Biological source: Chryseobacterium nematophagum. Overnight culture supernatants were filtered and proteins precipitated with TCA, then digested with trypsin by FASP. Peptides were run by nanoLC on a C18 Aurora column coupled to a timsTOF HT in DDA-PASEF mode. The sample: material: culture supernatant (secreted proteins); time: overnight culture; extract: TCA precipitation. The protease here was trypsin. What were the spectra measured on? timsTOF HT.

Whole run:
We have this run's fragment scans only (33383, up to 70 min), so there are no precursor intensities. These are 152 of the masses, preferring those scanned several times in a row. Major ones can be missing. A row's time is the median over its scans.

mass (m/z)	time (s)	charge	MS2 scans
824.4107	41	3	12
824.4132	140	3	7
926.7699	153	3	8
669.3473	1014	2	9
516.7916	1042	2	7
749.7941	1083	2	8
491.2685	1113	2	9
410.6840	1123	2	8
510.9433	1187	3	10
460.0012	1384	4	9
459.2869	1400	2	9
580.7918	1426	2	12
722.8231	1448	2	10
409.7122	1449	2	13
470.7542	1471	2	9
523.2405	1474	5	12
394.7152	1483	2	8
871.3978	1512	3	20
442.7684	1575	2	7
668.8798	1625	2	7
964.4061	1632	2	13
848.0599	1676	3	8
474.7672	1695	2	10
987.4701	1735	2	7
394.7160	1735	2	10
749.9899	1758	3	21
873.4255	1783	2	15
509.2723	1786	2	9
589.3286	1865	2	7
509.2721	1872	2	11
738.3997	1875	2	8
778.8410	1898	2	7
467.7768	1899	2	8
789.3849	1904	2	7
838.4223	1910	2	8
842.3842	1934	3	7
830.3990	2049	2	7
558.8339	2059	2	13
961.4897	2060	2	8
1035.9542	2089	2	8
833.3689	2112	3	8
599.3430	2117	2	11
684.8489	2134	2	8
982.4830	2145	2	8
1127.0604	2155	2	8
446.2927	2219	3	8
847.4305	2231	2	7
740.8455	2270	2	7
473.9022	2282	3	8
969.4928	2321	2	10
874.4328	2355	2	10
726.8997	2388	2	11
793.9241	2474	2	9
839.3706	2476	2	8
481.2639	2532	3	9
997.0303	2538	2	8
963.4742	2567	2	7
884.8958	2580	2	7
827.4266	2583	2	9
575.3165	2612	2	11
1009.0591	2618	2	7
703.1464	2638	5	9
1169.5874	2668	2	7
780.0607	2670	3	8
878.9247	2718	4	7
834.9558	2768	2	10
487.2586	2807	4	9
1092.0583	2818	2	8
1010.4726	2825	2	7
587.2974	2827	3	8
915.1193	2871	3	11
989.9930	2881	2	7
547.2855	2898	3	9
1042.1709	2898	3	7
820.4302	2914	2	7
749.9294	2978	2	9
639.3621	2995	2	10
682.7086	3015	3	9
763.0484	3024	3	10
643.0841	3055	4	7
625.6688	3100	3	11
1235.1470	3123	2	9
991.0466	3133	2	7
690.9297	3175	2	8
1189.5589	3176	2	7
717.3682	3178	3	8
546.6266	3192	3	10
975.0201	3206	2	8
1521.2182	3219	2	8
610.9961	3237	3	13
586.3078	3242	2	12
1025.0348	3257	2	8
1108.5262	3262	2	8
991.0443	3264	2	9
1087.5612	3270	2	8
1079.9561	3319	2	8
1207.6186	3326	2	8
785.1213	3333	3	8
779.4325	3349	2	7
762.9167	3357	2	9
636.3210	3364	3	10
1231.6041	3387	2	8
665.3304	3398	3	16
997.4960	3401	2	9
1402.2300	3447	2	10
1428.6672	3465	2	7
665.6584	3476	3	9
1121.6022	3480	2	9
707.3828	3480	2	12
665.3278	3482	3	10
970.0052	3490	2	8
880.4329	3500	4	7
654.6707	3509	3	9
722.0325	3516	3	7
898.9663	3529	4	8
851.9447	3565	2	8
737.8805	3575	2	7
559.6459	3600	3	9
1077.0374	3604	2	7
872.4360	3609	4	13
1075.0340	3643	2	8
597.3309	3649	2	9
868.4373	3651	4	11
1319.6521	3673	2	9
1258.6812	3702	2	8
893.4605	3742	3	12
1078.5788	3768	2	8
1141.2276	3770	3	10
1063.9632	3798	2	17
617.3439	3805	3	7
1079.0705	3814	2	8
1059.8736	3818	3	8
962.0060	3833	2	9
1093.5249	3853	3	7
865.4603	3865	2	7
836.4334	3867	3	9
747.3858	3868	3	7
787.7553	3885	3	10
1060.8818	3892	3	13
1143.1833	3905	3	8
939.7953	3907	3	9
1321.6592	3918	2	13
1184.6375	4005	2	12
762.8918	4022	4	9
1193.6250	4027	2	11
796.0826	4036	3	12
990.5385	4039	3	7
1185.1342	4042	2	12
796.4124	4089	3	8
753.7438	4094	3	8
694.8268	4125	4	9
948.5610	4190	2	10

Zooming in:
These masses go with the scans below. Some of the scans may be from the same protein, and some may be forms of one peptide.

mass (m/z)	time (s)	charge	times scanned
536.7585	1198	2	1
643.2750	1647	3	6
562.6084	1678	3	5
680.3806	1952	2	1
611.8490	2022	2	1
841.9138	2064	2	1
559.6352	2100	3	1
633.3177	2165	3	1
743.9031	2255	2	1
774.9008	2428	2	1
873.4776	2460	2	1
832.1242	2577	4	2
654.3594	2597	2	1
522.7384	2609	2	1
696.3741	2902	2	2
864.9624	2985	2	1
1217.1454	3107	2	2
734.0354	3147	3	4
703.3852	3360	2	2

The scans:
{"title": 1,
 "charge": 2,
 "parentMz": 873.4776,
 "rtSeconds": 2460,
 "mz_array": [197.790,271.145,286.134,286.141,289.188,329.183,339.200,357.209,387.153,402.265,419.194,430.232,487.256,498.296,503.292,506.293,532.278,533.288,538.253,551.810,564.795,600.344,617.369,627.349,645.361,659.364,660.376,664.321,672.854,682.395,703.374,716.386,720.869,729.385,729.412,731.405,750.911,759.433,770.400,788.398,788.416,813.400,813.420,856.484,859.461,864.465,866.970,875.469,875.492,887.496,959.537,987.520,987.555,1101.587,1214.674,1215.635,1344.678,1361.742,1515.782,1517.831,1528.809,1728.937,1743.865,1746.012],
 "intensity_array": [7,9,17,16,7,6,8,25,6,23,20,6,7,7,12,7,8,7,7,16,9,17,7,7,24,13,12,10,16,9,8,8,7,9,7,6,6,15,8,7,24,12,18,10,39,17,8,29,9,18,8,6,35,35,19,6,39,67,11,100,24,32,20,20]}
Ion assignments: {"1517.83": "y14", "1361.74": "y12", "859.46": "y8", "1344.68": "b12", "1101.59": "y10", "987.56": "y9", "788.42": "y7", "645.36": "b6", "1528.81": "b14", "402.27": "y4", "419.19": "int DGVF", "1214.67": "y11", "887.50": "b8", "864.47": "p-H2O²⁺", "672.85": "b12²⁺", "286.14": "b3", "759.43": "y14²⁺", "659.36": "y6", "664.32": "b12-NH3²⁺", "729.39": "b13²⁺", "532.28": "b5", "770.40": "y7-H2O", "627.35": "b6-H2O", "617.37": "a6", "720.87": "b13-NH3²⁺", "289.19": "y3", "1215.64": "b11", "430.23": "y8²⁺", "750.91": "y14-NH3²⁺", "387.15": "int EQE", "329.18": "int KAE"}
Peptide: LDGVFLNKAEQEIAAK (prob. 99%)

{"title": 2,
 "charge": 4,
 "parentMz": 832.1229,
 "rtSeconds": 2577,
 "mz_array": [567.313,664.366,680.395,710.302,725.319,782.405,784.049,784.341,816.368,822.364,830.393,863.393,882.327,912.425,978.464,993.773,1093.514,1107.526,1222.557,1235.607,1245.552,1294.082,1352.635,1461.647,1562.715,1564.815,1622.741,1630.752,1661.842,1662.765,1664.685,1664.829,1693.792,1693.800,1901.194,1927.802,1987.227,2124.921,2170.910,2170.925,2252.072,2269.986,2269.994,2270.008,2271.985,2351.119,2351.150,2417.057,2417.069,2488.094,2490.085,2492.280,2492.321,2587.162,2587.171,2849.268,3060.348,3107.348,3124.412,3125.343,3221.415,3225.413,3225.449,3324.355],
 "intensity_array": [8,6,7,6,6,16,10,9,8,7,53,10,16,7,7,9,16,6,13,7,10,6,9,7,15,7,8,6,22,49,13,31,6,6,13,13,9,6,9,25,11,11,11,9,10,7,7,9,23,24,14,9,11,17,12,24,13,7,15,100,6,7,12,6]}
Ion assignments: {"2170.93": "y19", "2488.09": "y22", "2587.16": "y23", "1927.80": "y17", "3060.35": "y27-CH4SO", "2269.99": "y20", "2417.06": "y21", "1235.61": "y11", "3107.35": "y27-NH3", "978.46": "y9", "1107.53": "y10", "1294.08": "y23²⁺"}
Peptide: TVM[Oxidation]ENFVAFVDKC[Carbamidomethyl]C[Carbamidomethyl]AADDKEAC[Carbamidomethyl]FAVEGPK isolated at M+1 (prob. 40%) / TVM[Oxidation]EN[Deamidated]FVAFVDKC[Carbamidomethyl]C[Carbamidomethyl]AADDKEAC[Carbamidomethyl]FAVEGPK (prob. 35%)
Either deamidation, or the instrument picked a heavier isotope.

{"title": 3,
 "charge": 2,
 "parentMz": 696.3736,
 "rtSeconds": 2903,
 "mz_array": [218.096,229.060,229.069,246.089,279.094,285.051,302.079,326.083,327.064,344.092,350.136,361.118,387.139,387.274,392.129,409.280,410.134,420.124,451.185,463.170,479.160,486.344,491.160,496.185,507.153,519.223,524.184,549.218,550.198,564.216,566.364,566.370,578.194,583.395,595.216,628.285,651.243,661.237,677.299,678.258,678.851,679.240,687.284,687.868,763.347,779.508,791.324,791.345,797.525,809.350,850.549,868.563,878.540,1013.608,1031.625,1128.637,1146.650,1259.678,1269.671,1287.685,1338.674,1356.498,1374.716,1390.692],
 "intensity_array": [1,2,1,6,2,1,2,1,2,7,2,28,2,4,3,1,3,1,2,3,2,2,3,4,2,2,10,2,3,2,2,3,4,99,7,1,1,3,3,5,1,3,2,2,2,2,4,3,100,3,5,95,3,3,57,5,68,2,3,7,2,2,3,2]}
Ion assignments: {"797.53": "y7", "583.40": "y5", "868.56": "y8", "1146.65": "y10", "1031.63": "y9", "361.12": "b3", "524.18": "b4", "595.22": "b5", "344.09": "b3-NH3", "246.09": "b2", "1128.64": "y10-H2O", "678.26": "b6-H2O", "850.55": "y8-H2O", "496.19": "a4", "387.27": "y3", "578.19": "b5-NH3", "1013.61": "y9-H2O", "679.24": "b6-NH3", "791.35": "b7-H2O", "809.35": "b7", "1259.68": "y11-H2O", "566.36": "y5-NH3", "779.51": "y7-H2O", "229.06": "b2-NH3", "687.87": "p-NH3²⁺", "507.15": "b4-NH3", "350.14": "int DYA", "451.19": "int DYAT", "486.34": "y4", "409.28": "int LPVV", "218.10": "a2"}
Peptide: NMDYATLPVVLR (prob. 99%)

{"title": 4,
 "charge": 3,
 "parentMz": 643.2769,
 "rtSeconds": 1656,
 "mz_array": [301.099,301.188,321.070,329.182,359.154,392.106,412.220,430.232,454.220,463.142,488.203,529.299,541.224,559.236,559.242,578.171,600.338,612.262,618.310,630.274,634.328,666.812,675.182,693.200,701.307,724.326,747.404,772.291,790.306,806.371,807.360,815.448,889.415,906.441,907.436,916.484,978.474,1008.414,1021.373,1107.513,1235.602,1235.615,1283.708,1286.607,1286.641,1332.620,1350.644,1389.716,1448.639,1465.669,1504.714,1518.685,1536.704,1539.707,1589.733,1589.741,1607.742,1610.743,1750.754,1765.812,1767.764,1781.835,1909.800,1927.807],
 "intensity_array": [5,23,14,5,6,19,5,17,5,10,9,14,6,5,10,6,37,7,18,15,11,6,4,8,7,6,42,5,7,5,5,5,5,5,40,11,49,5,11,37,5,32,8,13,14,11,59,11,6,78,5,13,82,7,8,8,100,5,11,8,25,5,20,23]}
Ion assignments: {"1607.74": "y15", "1536.70": "y14", "1465.67": "y13", "1350.64": "y12", "978.47": "y9", "747.40": "y7", "907.44": "y8", "1107.51": "y10", "600.34": "y6", "1235.62": "y11", "1767.76": "y16", "1927.81": "p", "301.19": "y3", "392.11": "b3", "618.31": "y11²⁺", "430.23": "y4", "321.07": "b2", "529.30": "y5", "1518.69": "y14-H2O", "1021.37": "b9", "1332.62": "y12-H2O", "1750.75": "y16-NH3", "463.14": "b4", "488.20": "int DDKE", "1589.73": "y15-H2O", "693.20": "b6", "578.17": "b5", "666.81": "y12-H2O²⁺", "359.15": "int DDK", "724.33": "y13-H2O²⁺", "1448.64": "y13-NH3", "454.22": "y8²⁺", "412.22": "y4-H2O", "329.18": "int KEA", "675.18": "b6-H2O"}
Peptide: C[Carbamidomethyl]C[Carbamidomethyl]AADDKEAC[Carbamidomethyl]FAVEGPK (prob. 99%)

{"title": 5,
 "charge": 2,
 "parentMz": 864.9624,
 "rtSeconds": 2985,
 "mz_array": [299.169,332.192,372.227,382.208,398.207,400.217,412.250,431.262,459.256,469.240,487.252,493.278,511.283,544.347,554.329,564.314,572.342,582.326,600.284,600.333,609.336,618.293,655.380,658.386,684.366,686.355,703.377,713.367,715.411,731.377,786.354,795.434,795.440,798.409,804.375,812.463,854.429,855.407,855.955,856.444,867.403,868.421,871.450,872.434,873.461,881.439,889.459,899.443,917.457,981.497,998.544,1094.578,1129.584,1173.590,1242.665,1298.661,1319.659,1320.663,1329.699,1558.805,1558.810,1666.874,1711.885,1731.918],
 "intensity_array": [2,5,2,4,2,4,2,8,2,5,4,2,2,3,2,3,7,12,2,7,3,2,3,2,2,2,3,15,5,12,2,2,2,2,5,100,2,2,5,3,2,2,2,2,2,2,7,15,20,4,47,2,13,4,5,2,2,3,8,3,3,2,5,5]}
Ion assignments: {"812.46": "y8", "998.54": "y9", "917.46": "b9", "899.44": "b9-H2O", "713.37": "b8-H2O", "1129.58": "y10", "731.38": "b8", "582.33": "b7-H2O", "431.26": "y4", "1329.70": "y12", "889.46": "a9", "572.34": "a7", "600.33": "b7", "332.19": "y3", "469.24": "b6-H2O", "855.96": "p-H2O²⁺", "715.41": "y7", "1242.67": "y11", "382.21": "b5-H2O", "487.25": "b6", "400.22": "b5", "703.38": "a8", "609.34": "int PGNIVQ", "544.35": "y5", "856.44": "p-NH3²⁺", "1558.81": "y15", "372.23": "a5", "459.26": "a6", "1298.66": "b13", "795.43": "y8-NH3", "658.39": "y6"}
Peptide: LGTGASLMWPGNIVQGK (prob. 99%)

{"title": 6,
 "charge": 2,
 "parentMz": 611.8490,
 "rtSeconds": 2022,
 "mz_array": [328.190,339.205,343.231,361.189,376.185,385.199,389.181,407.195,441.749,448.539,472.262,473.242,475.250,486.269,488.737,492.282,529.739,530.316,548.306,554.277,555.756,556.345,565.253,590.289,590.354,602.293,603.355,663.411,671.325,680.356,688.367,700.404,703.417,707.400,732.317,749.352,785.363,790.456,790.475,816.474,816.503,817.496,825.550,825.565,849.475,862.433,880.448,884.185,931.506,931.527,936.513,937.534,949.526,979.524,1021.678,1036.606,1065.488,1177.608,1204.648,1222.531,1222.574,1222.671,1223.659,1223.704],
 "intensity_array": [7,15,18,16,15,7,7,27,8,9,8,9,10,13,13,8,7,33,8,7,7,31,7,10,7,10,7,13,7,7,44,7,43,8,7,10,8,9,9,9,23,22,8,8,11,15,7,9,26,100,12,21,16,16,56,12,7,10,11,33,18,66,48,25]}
Ion assignments: {"931.53": "y8", "703.42": "y6", "530.32": "y9²⁺", "556.35": "y5", "407.20": "b3", "816.50": "y7", "343.23": "y3", "361.19": "int FVN", "979.52": "b8", "376.19": "int DIF", "862.43": "b7-H2O", "880.45": "b7", "389.18": "b3-H2O"}
Peptide: YKDIFVNVPK (prob. 99%)

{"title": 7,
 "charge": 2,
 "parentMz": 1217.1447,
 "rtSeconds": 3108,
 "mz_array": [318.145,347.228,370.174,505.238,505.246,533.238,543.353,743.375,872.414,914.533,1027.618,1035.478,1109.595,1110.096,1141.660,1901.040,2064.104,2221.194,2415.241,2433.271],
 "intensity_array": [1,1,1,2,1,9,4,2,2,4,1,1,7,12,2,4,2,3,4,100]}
Ion assignments: {"2433.27": "p", "1110.10": "y21²⁺ 13C", "533.24": "b5", "1109.60": "y21²⁺", "914.53": "y9", "543.35": "y5", "1901.04": "y18", "872.41": "b8", "1141.66": "y11", "743.38": "b7", "2064.10": "y19", "1027.62": "y10", "1035.48": "b9", "318.15": "int PGY", "370.17": "b4", "347.23": "y3"}
Peptide: TNPGYPIEYSAVNIGSNLPVTVK (prob. 99%)

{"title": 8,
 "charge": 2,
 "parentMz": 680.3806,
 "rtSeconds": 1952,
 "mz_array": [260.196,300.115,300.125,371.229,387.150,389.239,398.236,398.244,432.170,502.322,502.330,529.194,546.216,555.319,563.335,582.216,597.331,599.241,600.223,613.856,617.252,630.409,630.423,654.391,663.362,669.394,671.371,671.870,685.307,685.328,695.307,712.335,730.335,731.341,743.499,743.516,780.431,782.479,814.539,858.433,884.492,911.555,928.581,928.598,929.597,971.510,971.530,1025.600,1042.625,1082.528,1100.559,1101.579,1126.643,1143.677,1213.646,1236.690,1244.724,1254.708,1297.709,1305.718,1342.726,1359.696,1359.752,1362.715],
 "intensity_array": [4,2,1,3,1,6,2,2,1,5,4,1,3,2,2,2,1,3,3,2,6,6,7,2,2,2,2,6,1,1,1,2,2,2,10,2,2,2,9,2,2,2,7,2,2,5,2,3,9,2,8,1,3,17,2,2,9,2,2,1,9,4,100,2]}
Ion assignments: {"1359.75": "p", "1143.68": "y10", "743.50": "y6", "814.54": "y7", "1244.72": "y11", "1042.63": "y9", "1100.56": "b10", "630.42": "y5", "928.58": "y8", "389.24": "y3", "617.25": "b6", "671.87": "p-NH3²⁺", "502.32": "y4", "971.51": "b9", "260.20": "y2", "600.22": "b6-NH3", "371.23": "y3-H2O", "1025.60": "y9-NH3", "546.22": "b5", "1126.64": "y10-NH3", "599.24": "b6-H2O", "858.43": "b8", "671.37": "p-H2O²⁺", "563.34": "y10-H2O²⁺", "300.12": "b3-H2O", "1213.65": "b11", "730.34": "b7", "911.56": "y8-NH3", "613.86": "y11-H2O²⁺", "432.17": "b4", "529.19": "b5-NH3"}
Peptide: DTTNNALKIEIK (prob. 99%)

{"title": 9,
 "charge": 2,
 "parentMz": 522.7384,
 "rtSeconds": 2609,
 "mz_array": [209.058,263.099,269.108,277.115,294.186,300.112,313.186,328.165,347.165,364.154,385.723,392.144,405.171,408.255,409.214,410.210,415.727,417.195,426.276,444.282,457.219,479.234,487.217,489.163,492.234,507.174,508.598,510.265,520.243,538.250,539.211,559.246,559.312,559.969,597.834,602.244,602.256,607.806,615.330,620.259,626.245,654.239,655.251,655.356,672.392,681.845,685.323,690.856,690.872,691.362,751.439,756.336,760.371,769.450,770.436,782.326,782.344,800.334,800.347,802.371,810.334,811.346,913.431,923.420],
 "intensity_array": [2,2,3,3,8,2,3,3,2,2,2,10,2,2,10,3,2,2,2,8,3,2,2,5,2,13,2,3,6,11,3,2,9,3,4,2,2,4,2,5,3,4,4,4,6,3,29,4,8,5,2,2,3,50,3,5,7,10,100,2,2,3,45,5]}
Ion assignments: {"800.35": "y6", "913.43": "y7", "685.32": "y5", "507.17": "int DFED", "538.25": "y4", "392.14": "int DFE", "409.21": "y3", "294.19": "y2", "782.34": "y6-H2O", "520.24": "y4-H2O", "457.22": "y7²⁺", "539.21": "int FEDF"}
Peptide: MIDFEDFK (prob. 99%)
Probably co-isolated: YIPIDPSKL (2+), giving y4 444.28, y5 559.31, y6 672.39, y7 769.45

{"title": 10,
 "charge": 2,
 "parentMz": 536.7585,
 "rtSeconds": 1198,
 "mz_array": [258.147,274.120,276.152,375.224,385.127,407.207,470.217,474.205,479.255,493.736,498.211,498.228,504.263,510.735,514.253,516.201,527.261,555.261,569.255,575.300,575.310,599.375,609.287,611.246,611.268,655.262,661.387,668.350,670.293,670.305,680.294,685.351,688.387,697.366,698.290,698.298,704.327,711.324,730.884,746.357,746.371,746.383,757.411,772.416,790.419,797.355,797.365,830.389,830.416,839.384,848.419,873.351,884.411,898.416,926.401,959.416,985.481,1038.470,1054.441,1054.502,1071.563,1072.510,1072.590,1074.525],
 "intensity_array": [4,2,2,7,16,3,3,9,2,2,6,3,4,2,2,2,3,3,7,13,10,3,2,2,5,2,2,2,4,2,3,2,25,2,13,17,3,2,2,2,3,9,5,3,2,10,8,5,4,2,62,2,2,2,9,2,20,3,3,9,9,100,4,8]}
Ion assignments: {"1072.51": "p", "848.42": "y7", "688.39": "y6", "985.48": "y8", "385.13": "b3", "698.29": "b6", "575.30": "y5", "926.40": "b8", "797.37": "b7", "375.22": "y3", "569.26": "b5", "498.21": "b4", "830.42": "y7-H2O", "670.29": "a6", "504.26": "y4", "258.15": "y2-H2O", "470.22": "a4", "680.29": "b6-H2O", "274.12": "int C[Carbamidomethyl]I", "276.15": "y2"}
Peptide: SHC[Carbamidomethyl]IAEVEK (prob. 99%)

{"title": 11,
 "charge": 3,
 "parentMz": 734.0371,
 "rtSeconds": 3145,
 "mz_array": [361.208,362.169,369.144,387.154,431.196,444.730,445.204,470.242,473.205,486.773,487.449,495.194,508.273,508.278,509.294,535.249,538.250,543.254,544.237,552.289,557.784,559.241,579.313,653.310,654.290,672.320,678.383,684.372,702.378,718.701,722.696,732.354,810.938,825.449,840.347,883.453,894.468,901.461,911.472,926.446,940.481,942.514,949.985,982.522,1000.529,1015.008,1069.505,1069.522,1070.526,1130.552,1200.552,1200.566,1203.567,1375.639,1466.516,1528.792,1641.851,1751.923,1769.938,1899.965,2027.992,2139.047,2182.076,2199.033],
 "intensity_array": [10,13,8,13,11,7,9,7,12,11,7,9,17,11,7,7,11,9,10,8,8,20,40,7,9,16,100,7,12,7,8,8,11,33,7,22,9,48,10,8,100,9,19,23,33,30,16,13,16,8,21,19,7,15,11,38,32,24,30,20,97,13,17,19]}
Ion assignments: {"678.38": "y6", "940.48": "y8", "2027.99": "y17", "901.46": "b8", "579.31": "y5", "1528.79": "y13", "825.45": "y7", "1000.53": "b9", "1641.85": "y14", "1769.94": "y15", "1751.92": "y15-H2O", "982.52": "b9-H2O", "883.45": "b8-H2O", "559.24": "b5", "949.99": "y16²⁺", "1200.57": "y10", "672.32": "b6", "1070.53": "y9 13C", "1375.64": "b12", "1069.52": "y9", "362.17": "int N[Deamidated]FV", "387.15": "int EEQ", "508.28": "y4", "361.21": "y3", "369.14": "int EEQ-H2O", "557.78": "b10-NH3²⁺"}
Peptide: ATEEQLKTVMEN[Deamidated]FVAFVDK (prob. 99%)

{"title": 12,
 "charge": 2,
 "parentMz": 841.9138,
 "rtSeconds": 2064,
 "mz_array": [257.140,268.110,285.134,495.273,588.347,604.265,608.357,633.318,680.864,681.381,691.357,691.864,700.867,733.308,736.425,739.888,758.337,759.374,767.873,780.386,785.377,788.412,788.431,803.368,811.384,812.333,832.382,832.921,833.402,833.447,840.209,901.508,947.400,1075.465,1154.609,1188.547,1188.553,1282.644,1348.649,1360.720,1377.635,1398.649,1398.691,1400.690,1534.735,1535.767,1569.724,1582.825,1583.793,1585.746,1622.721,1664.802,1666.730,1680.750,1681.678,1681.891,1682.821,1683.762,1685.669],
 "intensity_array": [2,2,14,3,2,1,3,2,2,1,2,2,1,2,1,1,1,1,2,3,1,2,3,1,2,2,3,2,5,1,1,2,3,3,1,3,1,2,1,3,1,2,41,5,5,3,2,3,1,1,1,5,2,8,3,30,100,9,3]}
Ion assignments: {"1682.82": "p", "1398.69": "y12", "285.13": "b2", "833.40": "p-NH3²⁺", "1535.77": "y13", "1075.47": "y9", "608.36": "b5", "947.40": "y8", "495.27": "b4", "1188.55": "y10", "832.38": "y7", "733.31": "y6", "257.14": "a2", "832.92": "p-H2O²⁺", "833.45": "b7-H2O", "604.27": "y5", "759.37": "y13-H2O²⁺", "736.43": "b6"}
Peptide: FHPIIQDVEENADR (prob. 99%)

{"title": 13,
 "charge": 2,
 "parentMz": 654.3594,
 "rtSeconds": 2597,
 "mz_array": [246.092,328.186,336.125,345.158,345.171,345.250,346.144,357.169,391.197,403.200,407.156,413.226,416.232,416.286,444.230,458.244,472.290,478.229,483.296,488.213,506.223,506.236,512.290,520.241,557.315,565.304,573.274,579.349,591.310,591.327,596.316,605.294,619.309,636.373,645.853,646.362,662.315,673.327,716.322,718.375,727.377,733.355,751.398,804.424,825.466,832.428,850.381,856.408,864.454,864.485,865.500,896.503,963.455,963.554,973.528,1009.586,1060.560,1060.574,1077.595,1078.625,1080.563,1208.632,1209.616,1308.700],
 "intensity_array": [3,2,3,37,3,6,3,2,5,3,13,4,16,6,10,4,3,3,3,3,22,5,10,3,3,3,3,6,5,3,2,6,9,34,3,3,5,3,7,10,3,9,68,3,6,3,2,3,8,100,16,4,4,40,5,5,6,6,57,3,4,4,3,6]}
Ion assignments: {"864.49": "y8", "751.40": "y7", "1077.60": "y10", "963.55": "y9", "345.16": "b3", "636.37": "y6", "416.23": "a4", "407.16": "int DGYA", "444.23": "b4", "345.25": "y3", "1060.57": "y10-NH3", "579.35": "y5", "416.29": "y4", "391.20": "int GYAV", "1208.63": "y11", "458.24": "int MNVL", "963.46": "b9", "557.32": "b5", "246.09": "int MN", "328.19": "int VLD", "596.32": "y11-NH3²⁺"}
Peptide: VMNVLDGYAVVK (prob. 99%)

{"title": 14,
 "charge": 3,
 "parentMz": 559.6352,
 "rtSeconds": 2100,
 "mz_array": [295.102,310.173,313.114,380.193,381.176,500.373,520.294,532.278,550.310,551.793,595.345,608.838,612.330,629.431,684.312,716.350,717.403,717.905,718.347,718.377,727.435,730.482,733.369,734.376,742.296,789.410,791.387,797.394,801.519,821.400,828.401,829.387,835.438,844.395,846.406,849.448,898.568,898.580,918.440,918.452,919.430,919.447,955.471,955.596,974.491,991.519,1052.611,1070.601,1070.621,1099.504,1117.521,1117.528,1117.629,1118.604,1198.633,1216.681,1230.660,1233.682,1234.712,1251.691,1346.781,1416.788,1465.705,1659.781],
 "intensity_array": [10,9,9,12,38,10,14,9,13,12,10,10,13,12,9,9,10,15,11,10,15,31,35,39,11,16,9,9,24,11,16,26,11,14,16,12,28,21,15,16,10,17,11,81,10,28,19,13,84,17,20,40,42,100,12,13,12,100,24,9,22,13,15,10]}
Ion assignments: {"1233.68": "y11", "1070.62": "y10", "955.60": "y9", "730.48": "y6", "898.57": "y8", "801.52": "y7", "1052.61": "y10-H2O", "717.91": "y13²⁺ 13C", "629.43": "y5", "608.84": "y11-NH3²⁺", "717.40": "y13²⁺", "313.11": "b3-H2O"}
Peptide: ENSIYDGPATQLIKK (prob. 99%)

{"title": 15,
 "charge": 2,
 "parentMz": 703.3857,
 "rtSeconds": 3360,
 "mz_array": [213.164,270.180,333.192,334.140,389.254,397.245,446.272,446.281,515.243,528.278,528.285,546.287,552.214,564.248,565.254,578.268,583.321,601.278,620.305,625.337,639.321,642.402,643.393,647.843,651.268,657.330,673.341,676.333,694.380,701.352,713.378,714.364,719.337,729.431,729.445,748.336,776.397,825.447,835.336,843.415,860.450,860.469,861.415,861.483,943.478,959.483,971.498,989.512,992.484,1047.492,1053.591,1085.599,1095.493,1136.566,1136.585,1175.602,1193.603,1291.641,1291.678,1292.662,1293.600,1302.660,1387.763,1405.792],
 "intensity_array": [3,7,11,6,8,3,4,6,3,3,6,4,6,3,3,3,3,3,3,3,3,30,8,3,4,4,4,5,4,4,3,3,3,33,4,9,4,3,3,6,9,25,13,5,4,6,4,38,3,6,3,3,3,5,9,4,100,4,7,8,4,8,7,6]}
Ion assignments: {"1193.60": "y10", "989.51": "y8", "729.43": "y6", "642.40": "y5", "860.47": "y7", "861.42": "b8", "333.19": "y2", "1136.59": "y9", "1292.66": "y11", "270.18": "b3", "843.42": "b8-H2O", "528.29": "b5-H2O", "334.14": "int GFE", "446.27": "y3", "694.38": "p-H2O²⁺", "1175.60": "y10-H2O", "546.29": "b5", "971.50": "y8-H2O", "397.25": "int SPVL", "213.16": "b2"}
Peptide: IVGFEMSPVLWK (prob. 99%)

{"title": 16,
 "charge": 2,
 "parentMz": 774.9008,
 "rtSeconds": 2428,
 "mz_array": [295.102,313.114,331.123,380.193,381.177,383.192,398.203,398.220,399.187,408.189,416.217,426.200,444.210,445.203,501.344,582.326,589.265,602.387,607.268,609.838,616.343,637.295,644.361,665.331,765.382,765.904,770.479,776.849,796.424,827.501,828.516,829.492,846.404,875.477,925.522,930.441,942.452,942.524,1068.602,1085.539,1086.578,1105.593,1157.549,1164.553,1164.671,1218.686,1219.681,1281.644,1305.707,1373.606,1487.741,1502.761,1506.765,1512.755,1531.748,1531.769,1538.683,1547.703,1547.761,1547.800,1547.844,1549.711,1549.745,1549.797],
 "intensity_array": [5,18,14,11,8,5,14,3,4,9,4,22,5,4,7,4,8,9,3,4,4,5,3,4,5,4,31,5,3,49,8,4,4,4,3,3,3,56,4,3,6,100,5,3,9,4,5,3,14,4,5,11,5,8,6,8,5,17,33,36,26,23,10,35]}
Against scan 14, this peptide measures about 128.10 Da lighter. Moved by the same mass: that scan's y5 to 501.34 (y4 here), y6 to 602.39 (y5 here), y8 to 770.48 (y7 here), y9 to 827.50 (y8 here), y10 to 942.52 (y9 here).
Ion assignments: {"1105.59": "y10", "942.52": "y9", "827.50": "y8", "770.48": "y7", "426.20": "b4-H2O", "313.11": "b3-H2O", "331.12": "b3", "398.20": "int PATQ", "1305.71": "y12", "602.39": "y5", "589.27": "b5-H2O", "501.34": "y4", "444.21": "b4", "1219.68": "y11 13C", "416.22": "a4", "765.90": "p-H2O²⁺", "1218.69": "y11", "609.84": "y11²⁺", "607.27": "b5", "644.36": "y12-H2O²⁺"}
Peptide: ENSIYDGPATQLIK (prob. 99%)

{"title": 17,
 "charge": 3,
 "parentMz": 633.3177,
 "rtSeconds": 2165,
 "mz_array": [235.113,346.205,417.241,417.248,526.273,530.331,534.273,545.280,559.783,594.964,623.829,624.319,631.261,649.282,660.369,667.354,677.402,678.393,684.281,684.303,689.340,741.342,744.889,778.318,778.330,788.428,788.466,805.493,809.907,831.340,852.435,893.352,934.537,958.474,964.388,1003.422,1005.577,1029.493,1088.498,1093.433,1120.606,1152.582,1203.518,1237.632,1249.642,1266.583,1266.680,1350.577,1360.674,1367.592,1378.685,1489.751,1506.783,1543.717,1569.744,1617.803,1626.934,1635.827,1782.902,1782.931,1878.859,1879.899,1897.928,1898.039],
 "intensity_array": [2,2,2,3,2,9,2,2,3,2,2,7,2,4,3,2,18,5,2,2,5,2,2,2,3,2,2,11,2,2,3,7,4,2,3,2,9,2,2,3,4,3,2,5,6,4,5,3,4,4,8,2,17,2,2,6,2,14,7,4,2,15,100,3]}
Ion assignments: {"1897.93": "p", "677.40": "y6", "1506.78": "y13", "1635.83": "y14", "805.49": "y7", "1005.58": "y9", "530.33": "y5", "1378.69": "y12", "1782.90": "y15", "893.35": "b7", "1617.80": "y14-H2O", "1249.64": "y11", "934.54": "y8", "1360.67": "y12-H2O", "1120.61": "y10", "649.28": "b5", "417.25": "y4", "1093.43": "b9", "964.39": "b8", "660.37": "y6-NH3", "1350.58": "b11-H2O", "778.33": "b6", "809.91": "y14-NH3²⁺", "744.89": "y13-H2O²⁺", "1203.52": "b10-H2O", "741.34": "b12²⁺", "346.21": "y3", "788.47": "y7-NH3", "1489.75": "y13-NH3"}
Peptide: DFEKEEDAEKFLAQAK (prob. 99%)

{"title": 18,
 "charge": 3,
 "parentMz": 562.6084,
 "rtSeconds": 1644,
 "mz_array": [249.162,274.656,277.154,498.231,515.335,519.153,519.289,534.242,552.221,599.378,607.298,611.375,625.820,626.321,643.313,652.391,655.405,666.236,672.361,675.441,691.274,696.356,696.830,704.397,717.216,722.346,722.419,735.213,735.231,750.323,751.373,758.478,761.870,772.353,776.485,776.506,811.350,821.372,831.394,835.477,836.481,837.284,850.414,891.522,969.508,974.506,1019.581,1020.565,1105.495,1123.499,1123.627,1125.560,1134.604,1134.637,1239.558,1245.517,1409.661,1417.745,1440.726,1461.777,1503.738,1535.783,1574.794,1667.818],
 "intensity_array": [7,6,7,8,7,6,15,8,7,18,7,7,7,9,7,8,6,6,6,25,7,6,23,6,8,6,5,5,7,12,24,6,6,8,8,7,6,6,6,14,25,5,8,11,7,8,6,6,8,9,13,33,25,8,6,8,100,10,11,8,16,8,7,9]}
Ion assignments: {"1409.66": "y12", "1134.60": "y10", "675.44": "y6", "696.83": "y12-NH3²⁺", "891.52": "y8", "776.49": "y7", "552.22": "b4", "249.16": "a2", "277.15": "b2", "758.48": "y7-H2O", "761.87": "y13²⁺", "519.15": "int C[Carbamidomethyl]DNQ[Deamidated]", "1020.57": "y9"}
Peptide: YIC[Carbamidomethyl]DNQ[Deamidated]DTISSKLK (prob. 60%) / YIC[Carbamidomethyl]DN[Deamidated]QDTISSKLK (prob. 40%)
Localization is not certain.

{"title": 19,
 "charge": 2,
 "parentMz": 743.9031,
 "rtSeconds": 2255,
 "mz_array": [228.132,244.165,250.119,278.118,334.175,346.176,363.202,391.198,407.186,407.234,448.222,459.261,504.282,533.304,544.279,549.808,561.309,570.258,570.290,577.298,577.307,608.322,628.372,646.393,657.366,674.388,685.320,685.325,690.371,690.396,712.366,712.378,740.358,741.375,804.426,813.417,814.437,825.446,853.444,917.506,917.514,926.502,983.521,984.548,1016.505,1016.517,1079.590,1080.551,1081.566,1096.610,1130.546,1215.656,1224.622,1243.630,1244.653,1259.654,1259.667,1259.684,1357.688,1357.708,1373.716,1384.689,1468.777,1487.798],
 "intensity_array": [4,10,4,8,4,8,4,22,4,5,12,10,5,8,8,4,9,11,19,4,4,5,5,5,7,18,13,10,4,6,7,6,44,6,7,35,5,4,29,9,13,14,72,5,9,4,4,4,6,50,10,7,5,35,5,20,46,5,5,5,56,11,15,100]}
Ion assignments: {"983.52": "y8", "1373.72": "y11", "1096.61": "y9", "1259.67": "y10", "1243.63": "b10", "813.42": "y6", "391.20": "b3", "570.29": "y4", "674.39": "b6", "926.50": "y7", "685.32": "y5", "448.22": "int NYLG", "570.26": "int KDYY", "244.17": "y2", "459.26": "b8²⁺", "917.51": "b8", "561.31": "b5", "544.28": "b5-NH3", "657.37": "b6-NH3", "646.39": "a6", "504.28": "b4", "407.23": "y3", "228.13": "b2", "1079.59": "y9-NH3", "363.20": "a3", "1080.55": "b9", "334.18": "int YLG"}
Peptide: INYLGIKDYYPK (prob. 99%)

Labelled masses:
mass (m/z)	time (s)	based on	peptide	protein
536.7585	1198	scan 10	SHC[Carbamidomethyl]IAEVEK	ALB of Bos taurus, a contaminant
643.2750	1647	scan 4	C[Carbamidomethyl]C[Carbamidomethyl]AADDKEAC[Carbamidomethyl]FAVEGPK	ALB of Bos taurus, a contaminant
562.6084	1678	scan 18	YIC[Carbamidomethyl]DNQ[Deamidated]DTISSKLK (site uncertain)	ALB of Bos taurus, a contaminant
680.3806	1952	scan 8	DTTNNALKIEIK	Thiol-activated cytolysin (A0A3M7LGC3)
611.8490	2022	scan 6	YKDIFVNVPK	topA
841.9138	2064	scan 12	FHPIIQDVEENADR	topA
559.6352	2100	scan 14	ENSIYDGPATQLIKK	Thiol-activated cytolysin (A0A3M7LGC3)
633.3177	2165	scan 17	DFEKEEDAEKFLAQAK	topA
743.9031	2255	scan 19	INYLGIKDYYPK	3-deoxy-D-manno-octulosonate 8-phosphate phosphatase (A0A3M7LGS4)
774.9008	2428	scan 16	ENSIYDGPATQLIK	Thiol-activated cytolysin (A0A3M7LGC3)
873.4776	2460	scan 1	LDGVFLNKAEQEIAAK	topA
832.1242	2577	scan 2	TVM[Oxidation]ENFVAFVDKC[Carbamidomethyl]C[Carbamidomethyl]AADDKEAC[Carbamidomethyl]FAVEGPK isolated at M+1 (only a guess)	ALB of Bos taurus, a contaminant, if the peptide is right
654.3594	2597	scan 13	VMNVLDGYAVVK	3-deoxy-D-manno-octulosonate 8-phosphate phosphatase (A0A3M7LGS4)
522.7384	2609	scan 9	MIDFEDFK	3-deoxy-D-manno-octulosonate 8-phosphate phosphatase (A0A3M7LGS4)
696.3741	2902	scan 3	NMDYATLPVVLR	Thiol-activated cytolysin (A0A3M7LGC3)
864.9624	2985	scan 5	LGTGASLMWPGNIVQGK	Thiol-activated cytolysin (A0A3M7LGC3)
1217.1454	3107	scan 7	TNPGYPIEYSAVNIGSNLPVTVK	Thiol-activated cytolysin (A0A3M7LGC3)
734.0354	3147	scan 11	ATEEQLKTVMEN[Deamidated]FVAFVDK	ALB of Bos taurus, a contaminant
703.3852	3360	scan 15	IVGFEMSPVLWK	topA

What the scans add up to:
- Scans 1, 6, 12, 15 and 17: 5 peptides of DNA topoisomerase 1 (topA, A0A3M7LCM6). These scans cover residues 144-155, 192-207, 211-226, 568-581 and 726-735 of its 853 residues.
- Scans 3, 5, 7, 8, 14 and 16: 6 peptides of Thiol-activated cytolysin (D1632_04110, A0A3M7LGC3). These scans cover residues 36-50, 84-100, 355-377, 398-409 and 522-533 of its 535 residues.
- Scans 4, 10, 11 and 18: 4 peptides of Albumin (ALB, P02769, Bos taurus), a common contaminant. These scans cover residues 286-299, 310-318 and 562-597 of its 607 residues. Scan 2 may belong here too.
- Scans 9, 13 and 19: 3 peptides of 3-deoxy-D-manno-octulosonate 8-phosphate phosphatase (D1632_02070, A0A3M7LGS4). These scans cover residues 37-48, 71-82 and 87-94 of its 172 residues.